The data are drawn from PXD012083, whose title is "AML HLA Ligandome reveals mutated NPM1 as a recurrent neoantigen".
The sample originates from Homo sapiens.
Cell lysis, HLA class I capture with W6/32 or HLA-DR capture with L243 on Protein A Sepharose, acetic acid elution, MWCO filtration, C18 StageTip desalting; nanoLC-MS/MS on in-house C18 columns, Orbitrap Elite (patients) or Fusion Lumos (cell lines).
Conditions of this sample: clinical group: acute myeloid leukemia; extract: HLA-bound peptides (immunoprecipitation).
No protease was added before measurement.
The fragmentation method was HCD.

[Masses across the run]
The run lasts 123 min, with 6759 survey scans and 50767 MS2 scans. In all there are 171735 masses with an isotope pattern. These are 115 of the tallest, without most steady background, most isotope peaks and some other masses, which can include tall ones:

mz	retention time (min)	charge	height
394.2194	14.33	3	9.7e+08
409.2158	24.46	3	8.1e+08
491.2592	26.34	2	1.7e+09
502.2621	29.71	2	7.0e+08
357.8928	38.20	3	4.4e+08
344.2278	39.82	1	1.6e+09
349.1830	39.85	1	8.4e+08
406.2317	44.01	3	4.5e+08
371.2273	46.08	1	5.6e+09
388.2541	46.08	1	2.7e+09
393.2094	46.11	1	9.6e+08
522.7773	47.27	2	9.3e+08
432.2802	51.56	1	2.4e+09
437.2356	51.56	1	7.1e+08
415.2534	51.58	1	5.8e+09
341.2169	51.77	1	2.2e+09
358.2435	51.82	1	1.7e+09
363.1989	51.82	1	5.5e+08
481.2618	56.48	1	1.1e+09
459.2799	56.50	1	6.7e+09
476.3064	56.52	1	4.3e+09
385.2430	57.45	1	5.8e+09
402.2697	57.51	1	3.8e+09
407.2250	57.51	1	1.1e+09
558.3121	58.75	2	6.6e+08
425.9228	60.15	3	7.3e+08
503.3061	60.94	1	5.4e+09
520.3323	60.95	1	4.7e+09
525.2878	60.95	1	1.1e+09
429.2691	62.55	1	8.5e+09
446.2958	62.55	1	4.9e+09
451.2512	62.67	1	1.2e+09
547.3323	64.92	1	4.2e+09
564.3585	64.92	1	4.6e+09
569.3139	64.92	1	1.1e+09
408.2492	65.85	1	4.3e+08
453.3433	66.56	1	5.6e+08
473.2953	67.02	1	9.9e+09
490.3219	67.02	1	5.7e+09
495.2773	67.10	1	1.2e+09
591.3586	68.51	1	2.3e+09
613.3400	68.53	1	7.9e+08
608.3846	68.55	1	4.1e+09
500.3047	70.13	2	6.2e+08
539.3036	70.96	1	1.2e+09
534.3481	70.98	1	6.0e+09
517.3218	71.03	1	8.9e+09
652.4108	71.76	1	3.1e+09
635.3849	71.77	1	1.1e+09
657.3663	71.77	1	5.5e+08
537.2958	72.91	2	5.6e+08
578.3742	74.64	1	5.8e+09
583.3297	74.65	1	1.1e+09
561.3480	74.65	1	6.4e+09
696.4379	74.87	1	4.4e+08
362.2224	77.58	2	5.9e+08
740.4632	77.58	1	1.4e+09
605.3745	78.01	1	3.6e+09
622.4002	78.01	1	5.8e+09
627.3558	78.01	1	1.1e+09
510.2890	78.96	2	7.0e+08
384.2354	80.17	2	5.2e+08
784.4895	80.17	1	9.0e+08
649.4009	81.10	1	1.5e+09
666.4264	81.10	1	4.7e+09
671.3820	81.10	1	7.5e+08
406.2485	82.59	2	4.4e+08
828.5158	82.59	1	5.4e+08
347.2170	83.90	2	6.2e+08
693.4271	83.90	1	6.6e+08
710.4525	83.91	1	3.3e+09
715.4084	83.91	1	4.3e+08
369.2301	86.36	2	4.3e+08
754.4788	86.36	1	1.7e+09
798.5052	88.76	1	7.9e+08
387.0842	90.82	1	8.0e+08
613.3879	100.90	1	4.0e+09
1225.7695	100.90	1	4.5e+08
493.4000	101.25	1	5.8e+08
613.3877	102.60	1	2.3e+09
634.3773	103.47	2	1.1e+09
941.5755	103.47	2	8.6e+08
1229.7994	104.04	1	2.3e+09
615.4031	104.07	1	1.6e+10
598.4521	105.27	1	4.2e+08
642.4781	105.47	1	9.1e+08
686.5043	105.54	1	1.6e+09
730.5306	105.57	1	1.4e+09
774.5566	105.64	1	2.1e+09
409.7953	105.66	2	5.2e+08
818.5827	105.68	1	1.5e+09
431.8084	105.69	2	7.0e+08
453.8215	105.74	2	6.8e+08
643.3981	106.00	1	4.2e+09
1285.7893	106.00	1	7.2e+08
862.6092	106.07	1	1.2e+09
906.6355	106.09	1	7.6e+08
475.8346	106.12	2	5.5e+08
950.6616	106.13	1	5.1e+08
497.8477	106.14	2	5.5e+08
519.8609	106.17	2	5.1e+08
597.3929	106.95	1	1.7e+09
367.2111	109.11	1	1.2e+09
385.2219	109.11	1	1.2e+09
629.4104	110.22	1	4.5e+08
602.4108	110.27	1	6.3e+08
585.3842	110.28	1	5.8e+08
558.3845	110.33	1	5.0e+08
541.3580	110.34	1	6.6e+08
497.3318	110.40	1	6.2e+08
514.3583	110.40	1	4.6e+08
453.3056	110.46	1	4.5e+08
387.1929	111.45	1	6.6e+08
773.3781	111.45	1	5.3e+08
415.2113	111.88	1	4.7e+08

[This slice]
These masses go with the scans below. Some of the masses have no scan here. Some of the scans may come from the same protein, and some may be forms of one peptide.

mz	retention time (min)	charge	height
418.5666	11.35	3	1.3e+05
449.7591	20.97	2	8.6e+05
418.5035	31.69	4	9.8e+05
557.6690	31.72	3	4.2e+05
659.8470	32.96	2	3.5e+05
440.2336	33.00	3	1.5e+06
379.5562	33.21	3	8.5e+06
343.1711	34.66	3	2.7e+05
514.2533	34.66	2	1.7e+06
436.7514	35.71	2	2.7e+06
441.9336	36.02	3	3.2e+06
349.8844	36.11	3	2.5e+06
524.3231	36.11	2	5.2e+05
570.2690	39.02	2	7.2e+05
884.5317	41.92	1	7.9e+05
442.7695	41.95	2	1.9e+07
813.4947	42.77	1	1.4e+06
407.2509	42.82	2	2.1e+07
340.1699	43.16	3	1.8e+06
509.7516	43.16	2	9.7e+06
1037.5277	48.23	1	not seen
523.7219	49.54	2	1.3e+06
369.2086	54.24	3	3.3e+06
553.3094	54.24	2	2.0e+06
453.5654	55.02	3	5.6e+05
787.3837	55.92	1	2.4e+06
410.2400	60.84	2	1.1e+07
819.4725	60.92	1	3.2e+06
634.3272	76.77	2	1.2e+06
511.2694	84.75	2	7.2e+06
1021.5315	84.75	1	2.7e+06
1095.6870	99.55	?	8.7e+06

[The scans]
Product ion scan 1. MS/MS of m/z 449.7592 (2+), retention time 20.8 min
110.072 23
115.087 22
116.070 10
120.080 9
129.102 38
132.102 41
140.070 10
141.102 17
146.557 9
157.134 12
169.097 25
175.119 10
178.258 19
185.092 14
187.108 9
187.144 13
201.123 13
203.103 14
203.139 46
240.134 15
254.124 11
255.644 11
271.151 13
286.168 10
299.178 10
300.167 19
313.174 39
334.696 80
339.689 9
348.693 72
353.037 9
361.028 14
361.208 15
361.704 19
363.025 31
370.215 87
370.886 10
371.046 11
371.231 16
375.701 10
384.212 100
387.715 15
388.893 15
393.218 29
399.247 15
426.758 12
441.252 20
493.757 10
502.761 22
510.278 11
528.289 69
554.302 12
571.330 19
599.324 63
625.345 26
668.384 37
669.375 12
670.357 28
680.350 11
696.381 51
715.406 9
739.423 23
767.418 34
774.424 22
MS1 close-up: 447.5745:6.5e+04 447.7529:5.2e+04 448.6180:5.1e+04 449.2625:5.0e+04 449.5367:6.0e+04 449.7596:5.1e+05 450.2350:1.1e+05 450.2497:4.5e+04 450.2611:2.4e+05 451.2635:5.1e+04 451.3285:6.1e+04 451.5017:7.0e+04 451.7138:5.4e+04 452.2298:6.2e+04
What each peak is:
| m/z | ion |
|---|---|
| 132.102 | y1 +L |
| 203.139 | y2 +A |
| 371.231 | y4 +PA |
| 271.151 | b2 +NR |
| 399.247 | b3 +K |
| 528.289 | b4 +E |
| 625.345 | b5 +P |
| 313.174 | b5++ |
| 696.381 | b6 +A |
| 348.693 | b6++ |
| 767.418 | b7 +A |
| 384.212 | b7++ |
| 254.124 | b2-NH3 |
| 510.278 | b4-H2O |
| 255.644 | b4-H2O++ |
| 339.689 | b6-H2O++ |
| 375.701 | b7-NH3++ |
| 668.384 | a6 |
| 739.423 | a7 |
| 441.252 | precursor-NH3++ |
| 240.134 | int PAA |
Sequence: NRKEPAAL 0.99

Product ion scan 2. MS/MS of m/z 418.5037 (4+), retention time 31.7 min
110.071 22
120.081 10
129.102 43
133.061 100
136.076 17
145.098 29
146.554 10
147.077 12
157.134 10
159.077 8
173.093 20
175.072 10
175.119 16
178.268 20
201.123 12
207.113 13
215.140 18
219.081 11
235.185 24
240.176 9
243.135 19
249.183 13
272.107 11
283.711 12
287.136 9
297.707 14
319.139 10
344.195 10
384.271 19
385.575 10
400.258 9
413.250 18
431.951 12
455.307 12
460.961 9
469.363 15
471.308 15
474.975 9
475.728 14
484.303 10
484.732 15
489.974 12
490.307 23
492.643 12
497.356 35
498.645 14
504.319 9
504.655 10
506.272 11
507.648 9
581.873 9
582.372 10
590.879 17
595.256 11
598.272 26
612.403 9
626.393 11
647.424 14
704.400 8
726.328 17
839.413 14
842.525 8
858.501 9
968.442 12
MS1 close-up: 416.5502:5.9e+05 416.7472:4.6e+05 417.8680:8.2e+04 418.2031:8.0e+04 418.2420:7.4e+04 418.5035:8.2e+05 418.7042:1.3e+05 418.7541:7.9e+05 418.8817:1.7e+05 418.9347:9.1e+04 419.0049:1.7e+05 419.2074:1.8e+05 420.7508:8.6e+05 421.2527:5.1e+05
What each peak is:
| m/z | ion |
|---|---|
| 133.061 | y1 +N |
| 384.271 | b3 +RVK |
| 497.356 | b4 +L |
| 249.183 | b4++ |
| 297.707 | b5++ +P |
| 413.250 | b8++ +SGS |
| 590.879 | b11++ +KKV |
| 647.424 | b12++ +I |
| 431.951 | b12+++ |
| 460.961 | b13+++ +S |
| 489.974 | b14+++ +S |
| 120.081 | b2-NH3++ |
| 240.176 | b4-H2O++ |
| 581.873 | b11-H2O++ |
| 582.372 | b11-NH3++ |
| 469.363 | a4 |
Sequence: RVKLPSGSKKVISSAN 0.99

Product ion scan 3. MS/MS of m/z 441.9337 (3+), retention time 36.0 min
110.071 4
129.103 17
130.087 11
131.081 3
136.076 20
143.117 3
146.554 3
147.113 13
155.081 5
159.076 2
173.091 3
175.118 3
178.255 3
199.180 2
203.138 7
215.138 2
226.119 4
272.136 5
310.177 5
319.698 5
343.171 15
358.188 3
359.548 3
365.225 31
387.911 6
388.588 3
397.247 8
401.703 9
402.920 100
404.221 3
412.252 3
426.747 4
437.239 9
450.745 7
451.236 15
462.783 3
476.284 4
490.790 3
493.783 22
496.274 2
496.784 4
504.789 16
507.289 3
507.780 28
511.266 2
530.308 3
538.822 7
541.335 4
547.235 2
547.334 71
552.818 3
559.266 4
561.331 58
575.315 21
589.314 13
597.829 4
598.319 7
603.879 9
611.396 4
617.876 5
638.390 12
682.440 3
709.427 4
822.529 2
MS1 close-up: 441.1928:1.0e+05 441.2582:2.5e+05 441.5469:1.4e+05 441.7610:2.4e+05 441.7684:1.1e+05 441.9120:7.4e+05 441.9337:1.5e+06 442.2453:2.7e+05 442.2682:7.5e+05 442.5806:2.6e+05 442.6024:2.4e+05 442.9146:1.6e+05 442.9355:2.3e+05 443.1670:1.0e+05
What each peak is:
| m/z | ion |
|---|---|
| 203.138 | y2 +IA |
| 272.136 | b2 +RD |
| 343.171 | b3 +A |
| 511.266 | b5 +PA |
| 426.747 | b8++ +GRK |
| 476.284 | b9++ +V |
| 504.789 | b10++ +G |
| 561.331 | b11++ +L |
| 617.876 | b12++ +I |
| 496.274 | b10-NH3++ |
| 552.818 | b11-NH3++ |
Sequence: RDAPAGRKVGLIA 0.99

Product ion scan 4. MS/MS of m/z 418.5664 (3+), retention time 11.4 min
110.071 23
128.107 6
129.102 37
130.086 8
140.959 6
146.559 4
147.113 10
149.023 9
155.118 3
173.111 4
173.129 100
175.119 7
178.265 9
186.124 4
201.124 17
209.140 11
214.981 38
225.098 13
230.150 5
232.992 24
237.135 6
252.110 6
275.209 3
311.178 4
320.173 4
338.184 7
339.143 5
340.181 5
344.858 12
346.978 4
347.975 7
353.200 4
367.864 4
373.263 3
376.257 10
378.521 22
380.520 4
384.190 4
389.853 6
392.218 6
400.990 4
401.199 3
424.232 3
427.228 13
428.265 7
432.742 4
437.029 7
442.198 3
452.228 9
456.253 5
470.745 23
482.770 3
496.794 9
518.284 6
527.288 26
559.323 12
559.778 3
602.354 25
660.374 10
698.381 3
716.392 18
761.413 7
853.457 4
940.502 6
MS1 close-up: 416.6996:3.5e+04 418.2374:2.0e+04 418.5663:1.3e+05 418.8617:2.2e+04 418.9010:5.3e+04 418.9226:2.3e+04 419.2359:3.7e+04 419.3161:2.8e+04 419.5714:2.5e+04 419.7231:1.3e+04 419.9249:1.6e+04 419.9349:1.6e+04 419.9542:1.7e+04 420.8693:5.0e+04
What each peak is:
| m/z | ion |
|---|---|
| 147.113 | y1 +K |
| 275.209 | y2 +K |
| 376.257 | y3 +T |
| 602.354 | y5 +PE |
| 716.392 | y6 +N |
| 853.457 | y7 +H |
| 427.228 | y7++ |
| 470.745 | y8++ +S |
| 527.288 | y9++ +I |
| 201.124 | b2 +TV |
| 129.102 | y1-H2O |
| 130.086 | y1-NH3 |
| 698.381 | y6-H2O |
| 518.284 | y9-H2O++ |
| 173.129 | a2 |
| 225.098 | int SH |
| 230.150 | int TK |
| 252.110 | int HN |
| 320.173 | int ISH-H2O |
| 338.184 | int ISH |
| 339.143 | int SHN |
| 452.228 | int ISHN |
| 110.071 | imm H |
Sequence: TVISHNPETKK 0.99

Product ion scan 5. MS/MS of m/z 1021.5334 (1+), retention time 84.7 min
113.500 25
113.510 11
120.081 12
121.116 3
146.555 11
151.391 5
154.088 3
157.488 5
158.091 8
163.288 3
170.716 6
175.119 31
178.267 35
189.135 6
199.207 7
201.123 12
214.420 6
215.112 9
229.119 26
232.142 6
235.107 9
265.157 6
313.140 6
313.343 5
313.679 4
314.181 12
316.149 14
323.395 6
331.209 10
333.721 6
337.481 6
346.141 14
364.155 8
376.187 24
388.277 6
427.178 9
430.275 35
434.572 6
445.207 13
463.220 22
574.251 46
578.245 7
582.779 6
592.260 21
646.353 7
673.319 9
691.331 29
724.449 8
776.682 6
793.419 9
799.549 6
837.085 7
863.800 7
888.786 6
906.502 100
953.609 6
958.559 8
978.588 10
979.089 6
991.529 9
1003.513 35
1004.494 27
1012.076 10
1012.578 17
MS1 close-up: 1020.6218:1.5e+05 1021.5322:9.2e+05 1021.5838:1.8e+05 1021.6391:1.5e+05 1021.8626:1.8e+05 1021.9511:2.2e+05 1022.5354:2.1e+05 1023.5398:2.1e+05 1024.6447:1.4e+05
What each peak is:
| m/z | ion |
|---|---|
| 175.119 | y1 +R |
| 232.142 | y2 +G |
| 331.209 | y3 +V |
| 430.275 | y4 +V |
| 646.353 | y6 +SE |
| 793.419 | y7 +F |
| 906.502 | y8 +I |
| 229.119 | b2 +DI |
| 376.187 | b3 +F |
| 463.220 | b4 +S |
| 592.260 | b5 +E |
| 691.331 | b6 +V |
| 445.207 | b4-H2O |
| 574.251 | b5-H2O |
| 673.319 | b6-H2O |
| 201.123 | a2 |
| 1003.513 | precursor-H2O |
| 235.107 | int FS |
| 316.149 | int SEV |
| 120.081 | imm F |
Sequence: DIFSEVVGR 0.99

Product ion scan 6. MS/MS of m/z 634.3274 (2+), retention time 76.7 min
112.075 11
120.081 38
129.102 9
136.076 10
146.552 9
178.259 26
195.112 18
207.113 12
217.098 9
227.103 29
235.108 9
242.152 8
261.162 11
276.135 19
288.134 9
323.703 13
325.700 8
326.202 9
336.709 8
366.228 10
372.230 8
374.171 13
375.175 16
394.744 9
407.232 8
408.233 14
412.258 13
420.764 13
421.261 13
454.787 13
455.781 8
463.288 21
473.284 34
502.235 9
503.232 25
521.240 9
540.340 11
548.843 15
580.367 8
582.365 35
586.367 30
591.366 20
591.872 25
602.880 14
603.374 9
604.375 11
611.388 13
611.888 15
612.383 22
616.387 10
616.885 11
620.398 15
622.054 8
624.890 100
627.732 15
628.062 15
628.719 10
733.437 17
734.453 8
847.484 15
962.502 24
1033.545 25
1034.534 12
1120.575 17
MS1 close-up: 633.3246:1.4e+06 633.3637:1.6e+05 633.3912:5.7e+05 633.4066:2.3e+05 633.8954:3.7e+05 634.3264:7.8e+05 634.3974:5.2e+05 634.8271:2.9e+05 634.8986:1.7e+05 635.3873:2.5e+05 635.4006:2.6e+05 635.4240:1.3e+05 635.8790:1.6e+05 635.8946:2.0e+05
What each peak is:
| m/z | ion |
|---|---|
| 473.284 | y4 |
| 586.367 | y5 +I |
| 733.437 | y6 +F |
| 847.484 | y7 +N |
| 962.502 | y8 +D |
| 1033.545 | y9 +A |
| 1120.575 | y10 +S |
| 235.108 | b2 +FS |
| 217.098 | b2-H2O |
| 288.134 | b3-H2O |
| 207.113 | a2 |
| 412.258 | int IGIQ |
| 120.081 | imm F |
Sequence: FSADNFIGIQR 0.99

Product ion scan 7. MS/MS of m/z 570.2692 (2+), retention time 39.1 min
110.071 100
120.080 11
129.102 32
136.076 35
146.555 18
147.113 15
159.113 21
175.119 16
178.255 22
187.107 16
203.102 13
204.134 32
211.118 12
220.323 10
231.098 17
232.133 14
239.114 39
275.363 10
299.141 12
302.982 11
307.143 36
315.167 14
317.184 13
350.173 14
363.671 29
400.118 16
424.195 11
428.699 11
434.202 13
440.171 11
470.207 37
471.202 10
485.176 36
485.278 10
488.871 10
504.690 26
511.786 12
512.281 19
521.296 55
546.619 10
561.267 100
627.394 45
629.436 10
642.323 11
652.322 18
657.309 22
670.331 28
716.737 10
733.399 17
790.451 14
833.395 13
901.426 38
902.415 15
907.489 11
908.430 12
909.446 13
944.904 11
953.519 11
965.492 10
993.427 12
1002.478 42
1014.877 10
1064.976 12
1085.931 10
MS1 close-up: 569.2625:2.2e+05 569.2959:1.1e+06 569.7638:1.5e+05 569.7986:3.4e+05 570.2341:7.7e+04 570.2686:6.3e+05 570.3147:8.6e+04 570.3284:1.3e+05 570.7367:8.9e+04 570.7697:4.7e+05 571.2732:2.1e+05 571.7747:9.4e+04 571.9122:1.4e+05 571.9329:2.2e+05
What each peak is:
| m/z | ion |
|---|---|
| 147.113 | y1 +K |
| 204.134 | y2 +G |
| 307.143 | y3 +C |
| 470.207 | y4 +Y |
| 901.426 | y8 |
| 1002.478 | y9 +T |
| 239.114 | b2 +HT |
| 424.195 | b4 +GQ |
| 670.331 | b6 +FV |
| 833.395 | b7 +Y |
| 993.427 | b9 +CG |
| 129.102 | y1-H2O |
| 187.107 | y2-NH3 |
| 652.322 | b6-H2O |
| 211.118 | a2 |
| 561.267 | precursor-H2O++ |
| 434.202 | int TGQF |
| 110.071 | imm H |
| 120.080 | imm F |
| 136.076 | imm Y |
Sequence: HTGQFVYCGK 0.99

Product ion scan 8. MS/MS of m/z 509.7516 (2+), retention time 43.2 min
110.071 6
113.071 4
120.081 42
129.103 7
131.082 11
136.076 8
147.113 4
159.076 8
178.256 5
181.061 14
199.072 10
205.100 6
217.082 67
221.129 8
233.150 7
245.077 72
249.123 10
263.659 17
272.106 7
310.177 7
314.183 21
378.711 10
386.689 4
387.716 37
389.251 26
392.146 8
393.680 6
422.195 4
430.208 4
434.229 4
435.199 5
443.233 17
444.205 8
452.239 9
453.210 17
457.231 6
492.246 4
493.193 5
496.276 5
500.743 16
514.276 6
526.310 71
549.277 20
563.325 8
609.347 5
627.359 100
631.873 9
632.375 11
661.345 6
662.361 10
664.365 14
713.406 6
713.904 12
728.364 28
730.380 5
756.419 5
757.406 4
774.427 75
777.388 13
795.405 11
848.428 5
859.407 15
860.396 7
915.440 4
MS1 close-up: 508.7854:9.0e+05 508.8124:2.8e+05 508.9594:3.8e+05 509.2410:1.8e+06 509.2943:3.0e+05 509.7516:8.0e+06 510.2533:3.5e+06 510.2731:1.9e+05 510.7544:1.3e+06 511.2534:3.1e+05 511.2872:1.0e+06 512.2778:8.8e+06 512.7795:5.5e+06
What each peak is:
| m/z | ion |
|---|---|
| 233.150 | y2 +TL |
| 389.251 | y3 +R |
| 526.310 | y4 +H |
| 263.659 | y4++ |
| 627.359 | y5 +T |
| 314.183 | y5++ |
| 774.427 | y6 +F |
| 387.716 | y6++ |
| 452.239 | y7++ +E |
| 245.077 | b2 +DE |
| 392.146 | b3 +F |
| 493.193 | b4 +T |
| 393.680 | b6++ +HR |
| 444.205 | b7++ +T |
| 609.347 | y5-H2O |
| 756.419 | y6-H2O |
| 757.406 | y6-NH3 |
| 378.711 | y6-H2O++ |
| 443.233 | y7-H2O++ |
| 435.199 | b7-H2O++ |
| 217.082 | a2 |
| 500.743 | precursor-H2O++ |
| 221.129 | int FT-CO |
| 249.123 | int FT |
| 110.071 | imm H |
| 120.081 | imm F |
Sequence: DEFTHRTL 0.99

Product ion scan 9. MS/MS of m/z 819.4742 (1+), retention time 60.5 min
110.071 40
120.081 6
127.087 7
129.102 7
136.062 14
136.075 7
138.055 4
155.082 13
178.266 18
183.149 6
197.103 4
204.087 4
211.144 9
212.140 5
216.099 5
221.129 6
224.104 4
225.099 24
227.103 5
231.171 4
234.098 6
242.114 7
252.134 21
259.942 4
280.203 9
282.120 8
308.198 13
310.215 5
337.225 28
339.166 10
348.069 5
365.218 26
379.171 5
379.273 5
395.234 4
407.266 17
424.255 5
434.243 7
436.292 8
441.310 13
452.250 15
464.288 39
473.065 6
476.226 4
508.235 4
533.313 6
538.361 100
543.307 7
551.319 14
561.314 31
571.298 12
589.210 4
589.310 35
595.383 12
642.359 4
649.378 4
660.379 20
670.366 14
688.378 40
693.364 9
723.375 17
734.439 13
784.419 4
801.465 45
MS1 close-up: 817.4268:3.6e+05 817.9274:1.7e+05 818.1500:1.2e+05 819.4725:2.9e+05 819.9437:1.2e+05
What each peak is:
| m/z | ion |
|---|---|
| 231.171 | y2 +VI |
| 441.310 | y4 +PI |
| 538.361 | y5 +P |
| 595.383 | y6 +G |
| 225.099 | b2 +HS |
| 282.120 | b3 +G |
| 379.171 | b4 +P |
| 476.226 | b5 +P |
| 589.310 | b6 +I |
| 688.378 | b7 +V |
| 571.298 | b6-H2O |
| 670.366 | b7-H2O |
| 197.103 | a2 |
| 561.314 | a6 |
| 660.379 | a7 |
| 801.465 | precursor-H2O |
| 127.087 | int GP-CO |
| 155.082 | int GP |
| 183.149 | int PI-CO |
| 211.144 | int PI |
| 224.104 | int SGP-H2O |
| 242.114 | int SGP |
| 252.134 | int GPP |
| 308.198 | int PPI |
| 310.215 | int PIV |
| 339.166 | int SGPP |
| 365.218 | int GPPI |
| 407.266 | int PPIV |
| 110.071 | imm H |
Sequence: HSGPPIVI 0.99

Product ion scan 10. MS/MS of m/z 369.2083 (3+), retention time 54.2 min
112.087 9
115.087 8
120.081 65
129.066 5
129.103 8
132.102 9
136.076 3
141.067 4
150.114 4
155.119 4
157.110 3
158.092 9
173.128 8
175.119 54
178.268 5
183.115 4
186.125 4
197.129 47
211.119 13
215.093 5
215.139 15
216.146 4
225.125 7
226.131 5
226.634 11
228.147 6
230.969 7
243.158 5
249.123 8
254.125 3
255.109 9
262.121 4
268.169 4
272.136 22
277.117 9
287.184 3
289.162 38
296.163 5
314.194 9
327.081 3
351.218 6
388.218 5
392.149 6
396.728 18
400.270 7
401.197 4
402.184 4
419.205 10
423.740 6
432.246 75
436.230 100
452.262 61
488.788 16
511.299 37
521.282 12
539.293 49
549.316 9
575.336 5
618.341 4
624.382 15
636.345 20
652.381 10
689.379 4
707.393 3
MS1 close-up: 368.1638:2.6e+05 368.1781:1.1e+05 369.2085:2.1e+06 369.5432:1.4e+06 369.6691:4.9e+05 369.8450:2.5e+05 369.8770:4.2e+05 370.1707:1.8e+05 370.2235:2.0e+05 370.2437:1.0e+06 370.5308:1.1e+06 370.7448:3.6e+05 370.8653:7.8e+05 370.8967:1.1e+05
What each peak is:
| m/z | ion |
|---|---|
| 175.119 | y1 +R |
| 289.162 | y2 +N |
| 436.230 | y3 +F |
| 549.316 | y4 +L |
| 636.345 | y5 +S |
| 396.728 | y6++ +R |
| 432.246 | y7++ +A |
| 488.788 | y8++ +L |
| 157.110 | y1-H2O |
| 158.092 | y1-NH3 |
| 272.136 | y2-NH3 |
| 419.205 | y3-NH3 |
| 618.341 | y5-H2O |
| 388.218 | y6-NH3++ |
| 225.125 | b2-H2O |
| 296.163 | b3-H2O |
| 452.262 | b4-H2O |
| 226.634 | b4-H2O++ |
| 539.293 | b5-H2O |
| 652.381 | b6-H2O |
| 215.139 | a2 |
| 228.147 | int AR |
| 262.121 | int FN |
| 112.087 | imm R-NH3 |
| 120.081 | imm F |
Sequence: ELARSLFNR 0.99

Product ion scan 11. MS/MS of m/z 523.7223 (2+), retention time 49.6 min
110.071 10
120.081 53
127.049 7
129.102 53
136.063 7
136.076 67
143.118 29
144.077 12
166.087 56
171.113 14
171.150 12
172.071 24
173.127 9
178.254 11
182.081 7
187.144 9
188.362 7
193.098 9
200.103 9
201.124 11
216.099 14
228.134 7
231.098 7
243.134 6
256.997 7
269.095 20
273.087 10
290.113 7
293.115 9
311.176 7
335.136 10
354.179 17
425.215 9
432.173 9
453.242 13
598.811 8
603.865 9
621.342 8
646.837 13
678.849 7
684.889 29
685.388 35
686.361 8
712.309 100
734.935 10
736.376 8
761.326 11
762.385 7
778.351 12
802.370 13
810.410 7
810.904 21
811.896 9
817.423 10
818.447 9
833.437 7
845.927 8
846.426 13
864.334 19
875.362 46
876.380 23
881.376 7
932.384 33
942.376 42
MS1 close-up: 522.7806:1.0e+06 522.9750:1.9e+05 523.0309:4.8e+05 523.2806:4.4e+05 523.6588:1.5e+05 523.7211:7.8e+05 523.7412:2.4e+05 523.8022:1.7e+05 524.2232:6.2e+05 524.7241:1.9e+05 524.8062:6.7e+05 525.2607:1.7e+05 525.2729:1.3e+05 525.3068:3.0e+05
What each peak is:
| m/z | ion |
|---|---|
| 166.087 | y1 +F |
| 269.095 | y2 +C |
| 712.309 | y6 |
| 875.362 | y7 +Y |
| 932.384 | y8 +G |
| 172.071 | b2 +NG |
| 335.136 | b3 +Y |
| 778.351 | b7 |
| 761.326 | b7-NH3 |
| 864.334 | b8-NH3 |
| 432.173 | b8-H2O++ |
| 144.077 | a2 |
| 231.098 | int TE |
| 120.081 | imm F |
| 136.076 | imm Y |
Sequence: NGYGRTECF 0.99

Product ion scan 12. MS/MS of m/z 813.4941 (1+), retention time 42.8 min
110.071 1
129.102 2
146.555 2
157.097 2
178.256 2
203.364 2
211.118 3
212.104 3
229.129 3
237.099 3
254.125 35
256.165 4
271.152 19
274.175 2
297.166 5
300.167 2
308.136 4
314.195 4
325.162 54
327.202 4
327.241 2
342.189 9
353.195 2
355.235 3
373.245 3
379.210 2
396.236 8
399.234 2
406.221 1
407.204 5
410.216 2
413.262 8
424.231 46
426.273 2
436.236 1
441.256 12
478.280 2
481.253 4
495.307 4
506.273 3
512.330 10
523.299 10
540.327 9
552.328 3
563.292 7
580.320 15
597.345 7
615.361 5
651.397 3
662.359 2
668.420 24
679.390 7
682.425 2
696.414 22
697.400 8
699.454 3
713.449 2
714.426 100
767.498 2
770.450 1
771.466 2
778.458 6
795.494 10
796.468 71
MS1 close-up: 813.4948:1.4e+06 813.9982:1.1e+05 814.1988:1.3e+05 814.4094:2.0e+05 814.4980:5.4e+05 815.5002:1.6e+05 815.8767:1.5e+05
What each peak is:
| m/z | ion |
|---|---|
| 274.175 | y3 +GVV |
| 373.245 | y4 +V |
| 699.454 | y7 +RAV |
| 271.152 | b2 +NR |
| 342.189 | b3 +A |
| 441.256 | b4 +V |
| 540.327 | b5 +V |
| 597.345 | b6 +G |
| 696.414 | b7 +V |
| 256.165 | y3-H2O |
| 355.235 | y4-H2O |
| 682.425 | y7-NH3 |
| 424.231 | b4-NH3 |
| 523.299 | b5-NH3 |
| 580.320 | b6-NH3 |
| 679.390 | b7-NH3 |
| 314.195 | a3 |
| 413.262 | a4 |
| 512.330 | a5 |
| 668.420 | a7 |
| 795.494 | precursor-H2O |
| 796.468 | precursor-NH3 |
| 129.102 | int VG-CO |
| 157.097 | int VG |
| 327.202 | int AVVG |
Sequence: NRAVVGVV 0.99

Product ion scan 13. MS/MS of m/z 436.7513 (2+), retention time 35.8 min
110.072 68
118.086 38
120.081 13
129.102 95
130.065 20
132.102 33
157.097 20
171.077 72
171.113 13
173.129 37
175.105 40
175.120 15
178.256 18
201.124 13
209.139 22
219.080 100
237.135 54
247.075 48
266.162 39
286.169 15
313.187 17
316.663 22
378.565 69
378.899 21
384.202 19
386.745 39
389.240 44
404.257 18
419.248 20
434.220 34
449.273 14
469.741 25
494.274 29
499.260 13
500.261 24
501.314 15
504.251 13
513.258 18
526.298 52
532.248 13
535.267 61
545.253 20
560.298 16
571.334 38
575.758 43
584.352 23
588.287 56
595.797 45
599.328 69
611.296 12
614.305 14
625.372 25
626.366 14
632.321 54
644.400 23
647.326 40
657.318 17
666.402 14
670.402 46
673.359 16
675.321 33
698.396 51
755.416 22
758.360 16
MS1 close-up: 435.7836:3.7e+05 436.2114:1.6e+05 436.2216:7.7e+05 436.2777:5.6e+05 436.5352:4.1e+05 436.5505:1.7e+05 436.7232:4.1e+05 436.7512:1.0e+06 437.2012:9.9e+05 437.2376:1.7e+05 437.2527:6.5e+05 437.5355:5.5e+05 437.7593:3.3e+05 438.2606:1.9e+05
What each peak is:
| m/z | ion |
|---|---|
| 118.086 | y1 +V |
| 175.105 | y2 +G |
| 500.261 | b5 |
| 599.328 | b6 +V |
| 698.396 | b7 +V |
| 755.416 | b8 +G |
| 157.097 | y2-H2O |
| 571.334 | a6 |
| 670.402 | a7 |
Sequence: SANRAVVGV 0.90

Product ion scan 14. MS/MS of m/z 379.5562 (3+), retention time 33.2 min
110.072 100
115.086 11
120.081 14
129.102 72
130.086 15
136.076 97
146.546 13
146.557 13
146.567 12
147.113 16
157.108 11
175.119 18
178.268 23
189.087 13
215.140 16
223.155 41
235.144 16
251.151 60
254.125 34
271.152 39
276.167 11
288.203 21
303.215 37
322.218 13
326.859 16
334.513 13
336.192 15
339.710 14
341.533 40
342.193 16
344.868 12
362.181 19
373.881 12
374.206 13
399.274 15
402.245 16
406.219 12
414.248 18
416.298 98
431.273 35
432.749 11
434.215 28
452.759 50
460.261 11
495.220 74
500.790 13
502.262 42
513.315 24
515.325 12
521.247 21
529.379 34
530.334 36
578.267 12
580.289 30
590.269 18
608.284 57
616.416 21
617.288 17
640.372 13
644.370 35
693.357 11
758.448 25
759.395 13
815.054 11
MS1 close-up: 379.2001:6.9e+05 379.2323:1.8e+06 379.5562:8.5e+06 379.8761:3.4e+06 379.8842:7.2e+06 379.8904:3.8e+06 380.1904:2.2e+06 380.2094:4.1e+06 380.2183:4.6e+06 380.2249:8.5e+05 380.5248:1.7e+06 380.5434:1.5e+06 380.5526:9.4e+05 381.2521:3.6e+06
What each peak is:
| m/z | ion |
|---|---|
| 288.203 | y2 +RL |
| 416.298 | y3 +K |
| 529.379 | y4 +L |
| 616.416 | y5 +S |
| 271.152 | b2 +NR |
| 434.215 | b3 +Y |
| 521.247 | b4 +S |
| 608.284 | b5 +S |
| 399.274 | y3-NH3 |
| 254.125 | b2-NH3 |
| 590.269 | b5-H2O |
| 406.219 | a3 |
| 373.881 | precursor-NH3+++ |
| 136.076 | imm Y |
Sequence: NRYSSLKRL 0.99

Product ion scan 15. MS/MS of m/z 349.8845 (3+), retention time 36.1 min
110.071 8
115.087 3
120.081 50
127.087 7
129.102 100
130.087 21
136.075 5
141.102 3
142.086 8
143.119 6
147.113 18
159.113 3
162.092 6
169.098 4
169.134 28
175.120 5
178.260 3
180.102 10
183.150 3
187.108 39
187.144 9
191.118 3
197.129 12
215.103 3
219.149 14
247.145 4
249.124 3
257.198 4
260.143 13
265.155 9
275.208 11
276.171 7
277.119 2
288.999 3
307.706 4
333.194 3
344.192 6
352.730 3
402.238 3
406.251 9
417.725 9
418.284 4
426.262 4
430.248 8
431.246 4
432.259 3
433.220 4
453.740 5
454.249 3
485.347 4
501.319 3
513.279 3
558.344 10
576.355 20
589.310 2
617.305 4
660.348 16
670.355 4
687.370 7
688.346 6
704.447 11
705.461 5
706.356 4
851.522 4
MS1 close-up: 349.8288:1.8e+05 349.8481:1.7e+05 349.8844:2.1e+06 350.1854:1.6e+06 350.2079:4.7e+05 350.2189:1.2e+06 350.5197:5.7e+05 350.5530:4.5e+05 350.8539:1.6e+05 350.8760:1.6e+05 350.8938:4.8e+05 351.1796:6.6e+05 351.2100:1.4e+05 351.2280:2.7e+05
What each peak is:
| m/z | ion |
|---|---|
| 147.113 | y1 +K |
| 275.208 | y2 +K |
| 406.251 | y3 +M |
| 576.355 | y5 +GI |
| 704.447 | y6 +K |
| 352.730 | y6++ |
| 851.522 | y7 +F |
| 426.262 | y7++ |
| 197.129 | b2 +PV |
| 344.192 | b3 +F |
| 265.155 | b5++ +KG |
| 129.102 | y1-H2O |
| 130.087 | y1-NH3 |
| 257.198 | y2-H2O |
| 501.319 | y4-H2O |
| 169.134 | a2 |
| 333.194 | int FKG |
| 430.248 | int KGIM |
| 432.259 | int VFKG |
| 120.081 | imm F |
Sequence: PVFKGIMKK 0.99

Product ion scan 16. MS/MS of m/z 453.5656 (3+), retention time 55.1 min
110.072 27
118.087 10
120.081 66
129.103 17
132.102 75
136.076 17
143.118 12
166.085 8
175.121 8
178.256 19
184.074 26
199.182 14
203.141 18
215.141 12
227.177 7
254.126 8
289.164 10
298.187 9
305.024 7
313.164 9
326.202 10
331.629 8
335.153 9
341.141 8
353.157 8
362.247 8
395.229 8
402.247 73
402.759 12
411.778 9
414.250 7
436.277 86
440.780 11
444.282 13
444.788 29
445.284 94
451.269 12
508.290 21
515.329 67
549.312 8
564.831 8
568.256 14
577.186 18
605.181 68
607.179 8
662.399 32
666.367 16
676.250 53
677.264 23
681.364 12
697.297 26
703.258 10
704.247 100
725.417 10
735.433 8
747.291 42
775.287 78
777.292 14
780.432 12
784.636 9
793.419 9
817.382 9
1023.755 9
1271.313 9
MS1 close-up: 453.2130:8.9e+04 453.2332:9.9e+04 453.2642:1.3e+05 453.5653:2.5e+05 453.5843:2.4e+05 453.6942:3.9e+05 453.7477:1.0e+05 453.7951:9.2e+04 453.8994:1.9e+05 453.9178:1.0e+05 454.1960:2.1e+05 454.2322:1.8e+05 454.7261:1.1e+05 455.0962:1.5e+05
What each peak is:
| m/z | ion |
|---|---|
| 132.102 | y1 +L |
| 402.247 | y3 +NR |
| 515.329 | y4 +I |
| 662.399 | y5 +F |
| 353.157 | b3 +SQH |
| 568.256 | b5 +SQ |
| 697.297 | b6 +E |
| 110.072 | imm H |
| 120.081 | imm F |
Sequence: SQHSQEFINRL 0.95

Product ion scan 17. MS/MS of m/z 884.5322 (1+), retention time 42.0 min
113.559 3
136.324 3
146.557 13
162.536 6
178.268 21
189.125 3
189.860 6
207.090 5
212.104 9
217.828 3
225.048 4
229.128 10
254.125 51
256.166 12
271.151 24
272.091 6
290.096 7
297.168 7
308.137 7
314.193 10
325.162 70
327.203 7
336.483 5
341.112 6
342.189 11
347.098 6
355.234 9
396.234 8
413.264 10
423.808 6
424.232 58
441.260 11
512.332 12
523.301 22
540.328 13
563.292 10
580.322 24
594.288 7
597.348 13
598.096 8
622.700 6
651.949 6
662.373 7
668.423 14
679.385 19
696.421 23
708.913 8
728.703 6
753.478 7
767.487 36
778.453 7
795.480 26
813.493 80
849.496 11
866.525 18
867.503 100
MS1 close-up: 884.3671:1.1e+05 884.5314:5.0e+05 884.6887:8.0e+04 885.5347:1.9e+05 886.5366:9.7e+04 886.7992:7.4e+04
Against scan 12, the neutral mass is about 71.04 Da heavier. Recurring here: that scan's b2, b3, b4, b5, b6 and b7.
What each peak is:
| m/z | ion |
|---|---|
| 189.125 | y2 +VA |
| 271.151 | b2 +NR |
| 342.189 | b3 +A |
| 441.260 | b4 +V |
| 540.328 | b5 +V |
| 597.348 | b6 +G |
| 696.421 | b7 +V |
| 795.480 | b8 +V |
| 327.203 | y4-H2O |
| 424.232 | b4-NH3 |
| 523.301 | b5-NH3 |
| 580.322 | b6-NH3 |
| 679.385 | b7-NH3 |
| 778.453 | b8-NH3 |
| 314.193 | a3 |
| 413.264 | a4 |
| 512.332 | a5 |
| 668.423 | a7 |
| 767.487 | a8 |
| 866.525 | precursor-H2O |
| 867.503 | precursor-NH3 |
| 256.166 | int VVG |
| 355.234 | int VVGV |
Sequence: NRAVVGVVA 0.99

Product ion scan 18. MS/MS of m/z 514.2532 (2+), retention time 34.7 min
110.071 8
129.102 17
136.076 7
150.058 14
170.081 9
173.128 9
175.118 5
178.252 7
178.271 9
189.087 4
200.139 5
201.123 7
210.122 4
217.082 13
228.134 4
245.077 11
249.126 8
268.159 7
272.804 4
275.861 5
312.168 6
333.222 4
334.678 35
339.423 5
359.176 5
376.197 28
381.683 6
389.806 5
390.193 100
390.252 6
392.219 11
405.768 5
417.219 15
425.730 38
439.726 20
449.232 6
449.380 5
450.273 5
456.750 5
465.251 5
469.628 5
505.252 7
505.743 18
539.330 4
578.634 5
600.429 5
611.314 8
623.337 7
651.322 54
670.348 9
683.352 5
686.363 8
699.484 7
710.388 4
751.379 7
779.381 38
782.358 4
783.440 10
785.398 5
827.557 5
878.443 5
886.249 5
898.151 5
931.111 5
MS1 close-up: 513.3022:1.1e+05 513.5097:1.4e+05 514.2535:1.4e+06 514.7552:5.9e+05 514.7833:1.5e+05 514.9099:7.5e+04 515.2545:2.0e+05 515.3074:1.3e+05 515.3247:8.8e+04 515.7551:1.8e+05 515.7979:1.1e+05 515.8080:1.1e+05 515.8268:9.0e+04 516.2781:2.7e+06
What each peak is:
| m/z | ion |
|---|---|
| 150.058 | y1 +M |
| 249.126 | y2 +V |
| 670.348 | y5 +RHQ |
| 783.440 | y6 +L |
| 392.219 | y6++ |
| 245.077 | b2 +DE |
| 651.322 | b5 +LRH |
| 779.381 | b6 +Q |
| 390.193 | b6++ |
| 878.443 | b7 +V |
| 439.726 | b7++ |
| 359.176 | y3-H2O |
| 381.683 | b6-NH3++ |
| 217.082 | a2 |
| 751.379 | a6 |
| 505.252 | precursor-H2O++ |
| 505.743 | precursor-NH3++ |
| 200.139 | int QV-CO |
| 228.134 | int QV |
| 110.071 | imm H |
Sequence: DELRHQVM 0.98

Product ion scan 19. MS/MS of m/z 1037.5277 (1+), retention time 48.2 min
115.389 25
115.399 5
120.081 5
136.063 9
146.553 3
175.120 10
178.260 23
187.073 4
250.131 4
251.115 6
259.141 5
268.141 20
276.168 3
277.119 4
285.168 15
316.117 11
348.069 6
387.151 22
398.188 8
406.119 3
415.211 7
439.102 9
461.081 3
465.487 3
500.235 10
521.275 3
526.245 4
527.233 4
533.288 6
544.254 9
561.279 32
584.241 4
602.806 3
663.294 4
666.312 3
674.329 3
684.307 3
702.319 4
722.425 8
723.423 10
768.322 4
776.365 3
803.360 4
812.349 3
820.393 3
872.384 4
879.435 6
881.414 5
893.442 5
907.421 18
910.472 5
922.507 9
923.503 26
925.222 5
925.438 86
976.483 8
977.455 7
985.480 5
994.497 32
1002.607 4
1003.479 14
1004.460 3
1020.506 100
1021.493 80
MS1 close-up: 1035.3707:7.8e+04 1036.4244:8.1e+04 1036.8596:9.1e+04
What each peak is:
| m/z | ion |
|---|---|
| 175.120 | y1 +R |
| 276.168 | y2 +T |
| 722.425 | y6 |
| 922.507 | y8 +AE |
| 187.073 | b2 +DA |
| 316.117 | b3 +E |
| 387.151 | b4 +A |
| 500.235 | b5 +I |
| 663.294 | b6 +Y |
| 521.275 | y4-NH3 |
| 1020.506 | precursor-NH3 |
Sequence: DAEAIYVTR 0.99

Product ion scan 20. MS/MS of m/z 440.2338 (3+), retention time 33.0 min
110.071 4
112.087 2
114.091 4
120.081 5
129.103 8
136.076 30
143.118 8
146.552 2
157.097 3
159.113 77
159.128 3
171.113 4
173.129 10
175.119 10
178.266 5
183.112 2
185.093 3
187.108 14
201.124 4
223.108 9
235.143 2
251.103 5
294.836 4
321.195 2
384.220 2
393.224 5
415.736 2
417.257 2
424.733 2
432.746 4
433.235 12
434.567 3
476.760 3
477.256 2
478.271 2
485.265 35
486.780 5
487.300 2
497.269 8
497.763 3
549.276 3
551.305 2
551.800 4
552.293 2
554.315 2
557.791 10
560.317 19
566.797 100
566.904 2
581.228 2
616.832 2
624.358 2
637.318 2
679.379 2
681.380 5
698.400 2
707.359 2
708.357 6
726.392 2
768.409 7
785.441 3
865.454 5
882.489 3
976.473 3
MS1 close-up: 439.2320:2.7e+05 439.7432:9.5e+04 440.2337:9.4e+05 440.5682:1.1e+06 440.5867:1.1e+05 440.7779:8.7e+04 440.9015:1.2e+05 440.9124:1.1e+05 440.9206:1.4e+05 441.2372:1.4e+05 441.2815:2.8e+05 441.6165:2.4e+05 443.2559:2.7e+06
What each peak is:
| m/z | ion |
|---|---|
| 175.119 | y1 +R |
| 321.195 | y5++ |
| 698.400 | y6 +G |
| 785.441 | y7 +S |
| 393.224 | y7++ |
| 882.489 | y8 +P |
| 485.265 | y9++ +S |
| 566.797 | y10++ +Y |
| 187.108 | b2 +SV |
| 624.358 | y5-NH3 |
| 681.380 | y6-NH3 |
| 768.409 | y7-NH3 |
| 384.220 | y7-H2O++ |
| 865.454 | y8-NH3 |
| 432.746 | y8-H2O++ |
| 433.235 | y8-NH3++ |
| 557.791 | y10-H2O++ |
| 159.113 | a2 |
| 157.097 | int SP-CO |
| 185.093 | int SP |
| 223.108 | int YS-CO |
| 251.103 | int YS |
| 112.087 | imm R-NH3 |
| 136.076 | imm Y |
Sequence: SVYSPSGPVNRR 0.99

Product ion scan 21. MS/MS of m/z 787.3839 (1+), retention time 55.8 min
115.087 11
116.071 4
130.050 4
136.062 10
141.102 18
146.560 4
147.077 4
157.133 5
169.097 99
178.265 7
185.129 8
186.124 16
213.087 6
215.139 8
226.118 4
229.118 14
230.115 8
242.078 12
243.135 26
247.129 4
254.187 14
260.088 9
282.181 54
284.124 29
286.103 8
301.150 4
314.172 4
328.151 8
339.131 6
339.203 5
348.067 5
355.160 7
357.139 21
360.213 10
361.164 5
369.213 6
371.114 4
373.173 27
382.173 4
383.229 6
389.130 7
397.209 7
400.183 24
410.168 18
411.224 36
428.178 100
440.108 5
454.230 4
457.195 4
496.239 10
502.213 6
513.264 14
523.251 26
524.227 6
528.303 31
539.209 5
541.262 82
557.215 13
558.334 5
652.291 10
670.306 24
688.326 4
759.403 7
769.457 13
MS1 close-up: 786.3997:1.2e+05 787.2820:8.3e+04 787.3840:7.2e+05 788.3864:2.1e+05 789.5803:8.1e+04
What each peak is:
| m/z | ion |
|---|---|
| 247.129 | y2 +EV |
| 360.213 | y3 +I |
| 528.303 | y5 +PA |
| 260.088 | b3 +GSD |
| 357.139 | b4 +P |
| 428.178 | b5 +A |
| 541.262 | b6 +I |
| 670.306 | b7 +E |
| 229.118 | y2-H2O |
| 339.131 | b4-H2O |
| 410.168 | b5-H2O |
| 523.251 | b6-H2O |
| 652.291 | b7-H2O |
| 400.183 | a5 |
| 513.264 | a6 |
| 282.181 | int PAI |
| 284.124 | int DPA |
| 314.172 | int AIE |
| 397.209 | int DPAI |
| 411.224 | int PAIE |
Sequence: GSDPAIEV 0.90

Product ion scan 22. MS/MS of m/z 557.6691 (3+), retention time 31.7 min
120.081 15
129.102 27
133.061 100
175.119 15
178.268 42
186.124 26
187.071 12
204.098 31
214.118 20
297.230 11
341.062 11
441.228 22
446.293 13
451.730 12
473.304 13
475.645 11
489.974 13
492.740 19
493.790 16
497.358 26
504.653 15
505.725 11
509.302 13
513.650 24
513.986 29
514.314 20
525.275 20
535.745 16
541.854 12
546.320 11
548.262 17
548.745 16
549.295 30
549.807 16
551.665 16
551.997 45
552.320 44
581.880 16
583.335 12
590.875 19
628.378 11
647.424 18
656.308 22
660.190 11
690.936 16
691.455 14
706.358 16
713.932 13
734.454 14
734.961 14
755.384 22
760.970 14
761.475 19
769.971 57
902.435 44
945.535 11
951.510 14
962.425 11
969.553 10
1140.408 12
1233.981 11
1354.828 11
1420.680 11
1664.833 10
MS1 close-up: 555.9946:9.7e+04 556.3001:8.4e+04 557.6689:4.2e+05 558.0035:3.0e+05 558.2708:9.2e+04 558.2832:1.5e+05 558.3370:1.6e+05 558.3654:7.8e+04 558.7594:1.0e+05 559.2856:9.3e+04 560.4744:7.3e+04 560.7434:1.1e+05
Same neutral mass as scan 2, in a different charge state and at about the same time. The peaks in common include that scan's b4, b11++, b12++ and y1.
What each peak is:
| m/z | ion |
|---|---|
| 133.061 | y1 +N |
| 204.098 | y2 +A |
| 497.358 | b4 |
| 590.875 | b11++ |
| 647.424 | b12++ +I |
| 690.936 | b13++ +S |
| 734.454 | b14++ +S |
| 769.971 | b15++ +A |
| 187.071 | y2-NH3 |
| 120.081 | b2-NH3++ |
| 581.880 | b11-H2O++ |
| 760.970 | b15-H2O++ |
| 551.665 | precursor-H2O+++ |
| 551.997 | precursor-NH3+++ |
| 734.961 | b14++ M+1 |
| 761.475 | b15-H2O++ M+1 |
Sequence: RVKLPSGSKKVISSAN 0.90

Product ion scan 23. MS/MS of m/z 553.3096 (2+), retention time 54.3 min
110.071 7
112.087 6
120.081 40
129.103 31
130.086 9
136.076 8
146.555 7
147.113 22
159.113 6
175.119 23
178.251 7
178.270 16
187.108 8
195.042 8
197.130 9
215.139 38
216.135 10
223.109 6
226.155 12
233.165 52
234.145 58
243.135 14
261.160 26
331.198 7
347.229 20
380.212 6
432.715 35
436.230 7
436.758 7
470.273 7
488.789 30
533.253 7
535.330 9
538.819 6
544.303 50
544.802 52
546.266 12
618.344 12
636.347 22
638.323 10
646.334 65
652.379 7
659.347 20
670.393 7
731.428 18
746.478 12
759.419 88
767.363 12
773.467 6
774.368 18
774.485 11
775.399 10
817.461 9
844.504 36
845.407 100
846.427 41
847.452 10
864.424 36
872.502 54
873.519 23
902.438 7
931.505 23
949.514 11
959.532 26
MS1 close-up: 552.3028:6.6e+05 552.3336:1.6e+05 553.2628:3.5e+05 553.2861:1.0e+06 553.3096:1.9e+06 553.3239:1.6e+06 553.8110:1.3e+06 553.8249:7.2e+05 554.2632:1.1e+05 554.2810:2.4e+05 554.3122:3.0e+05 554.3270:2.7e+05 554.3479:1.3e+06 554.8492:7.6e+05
The same neutral mass as scan 10, at another charge and at about the same time. Recurring here: scan 10's y1, y3, y5 and y8++.
What each peak is:
| m/z | ion |
|---|---|
| 175.119 | y1 +R |
| 436.230 | y3 +FN |
| 636.347 | y5 +SL |
| 488.789 | y8++ +LAR |
| 243.135 | b2 +EL |
| 470.273 | b4 +AR |
| 670.393 | b6 +SL |
| 817.461 | b7 +F |
| 931.505 | b8 +N |
| 618.344 | y5-H2O |
| 959.532 | y8-NH3 |
| 652.379 | b6-H2O |
| 215.139 | a2 |
| 544.303 | precursor-H2O++ |
| 544.802 | precursor-NH3++ |
| 112.087 | imm R-NH3 |
| 120.081 | imm F |
Sequence: ELARSLFNR 0.99

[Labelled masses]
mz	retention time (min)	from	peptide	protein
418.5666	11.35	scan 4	TVISHNPETKK	RPL8
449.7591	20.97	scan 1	NRKEPAAL	PPP2R3C
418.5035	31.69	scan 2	RVKLPSGSKKVISSAN	RPL8
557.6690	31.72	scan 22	RVKLPSGSKKVISSAN	RPL8
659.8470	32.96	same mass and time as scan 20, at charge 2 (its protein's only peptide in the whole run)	SVYSPSGPVNRR	TOPORS (rests on one peptide)
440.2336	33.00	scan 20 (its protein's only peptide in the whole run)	SVYSPSGPVNRR	TOPORS (rests on one peptide)
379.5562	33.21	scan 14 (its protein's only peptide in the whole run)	NRYSSLKRL	SHISA7 (rests on one peptide)
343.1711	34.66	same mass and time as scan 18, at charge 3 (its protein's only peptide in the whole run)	DELRHQVM	UBALD2 (rests on one peptide)
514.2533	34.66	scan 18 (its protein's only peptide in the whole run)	DELRHQVM	UBALD2 (rests on one peptide)
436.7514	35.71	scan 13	SANRAVVGV	RPL8
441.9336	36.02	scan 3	RDAPAGRKVGLIA	RPL8
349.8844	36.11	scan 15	PVFKGIMKK	DDX54
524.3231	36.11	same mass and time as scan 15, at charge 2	PVFKGIMKK	DDX54
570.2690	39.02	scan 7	HTGQFVYCGK	RPL8
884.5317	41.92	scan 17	NRAVVGVVA	RPL8
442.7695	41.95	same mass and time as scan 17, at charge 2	NRAVVGVVA	RPL8
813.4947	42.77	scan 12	NRAVVGVV	RPL8
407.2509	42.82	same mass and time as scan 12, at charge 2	NRAVVGVV	RPL8
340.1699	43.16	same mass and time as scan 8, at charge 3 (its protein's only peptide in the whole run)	DEFTHRTL	CLCN4 (rests on one peptide)
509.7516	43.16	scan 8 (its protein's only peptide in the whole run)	DEFTHRTL	CLCN4 (rests on one peptide)
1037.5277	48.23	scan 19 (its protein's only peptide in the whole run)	DAEAIYVTR	NUP43 (rests on one peptide)
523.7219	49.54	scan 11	NGYGRTECF	CHD9
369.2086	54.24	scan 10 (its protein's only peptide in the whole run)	ELARSLFNR	RNF181 (rests on one peptide)
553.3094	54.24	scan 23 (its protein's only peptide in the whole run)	ELARSLFNR	RNF181 (rests on one peptide)
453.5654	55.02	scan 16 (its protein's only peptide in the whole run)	SQHSQEFINRL	TRMT10C (rests on one peptide)
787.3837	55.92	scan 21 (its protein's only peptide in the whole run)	GSDPAIEV	B3GAT3 (rests on one peptide)
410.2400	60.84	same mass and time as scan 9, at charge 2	HSGPPIVI	C15orf39
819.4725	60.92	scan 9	HSGPPIVI	C15orf39
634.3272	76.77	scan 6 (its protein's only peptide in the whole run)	FSADNFIGIQR	CCNYL1 (rests on one peptide)
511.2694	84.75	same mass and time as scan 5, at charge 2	DIFSEVVGR	DDX54
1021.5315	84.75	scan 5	DIFSEVVGR	DDX54
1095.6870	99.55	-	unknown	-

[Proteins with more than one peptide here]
- Scans 2, 3, 4, 7, 12, 13, 17 and 22: 7 peptides of Large ribosomal subunit protein uL2 (RPL8, P62917). These scans cover residues 83-92, 135-145, 147-170 and 227-239 of its 257 residues.
- Scans 5 and 15: 2 peptides of ATP-dependent RNA helicase DDX54 (DDX54, Q8TDD1). These scans cover residues 106-114 and 647-655 of its 881 residues.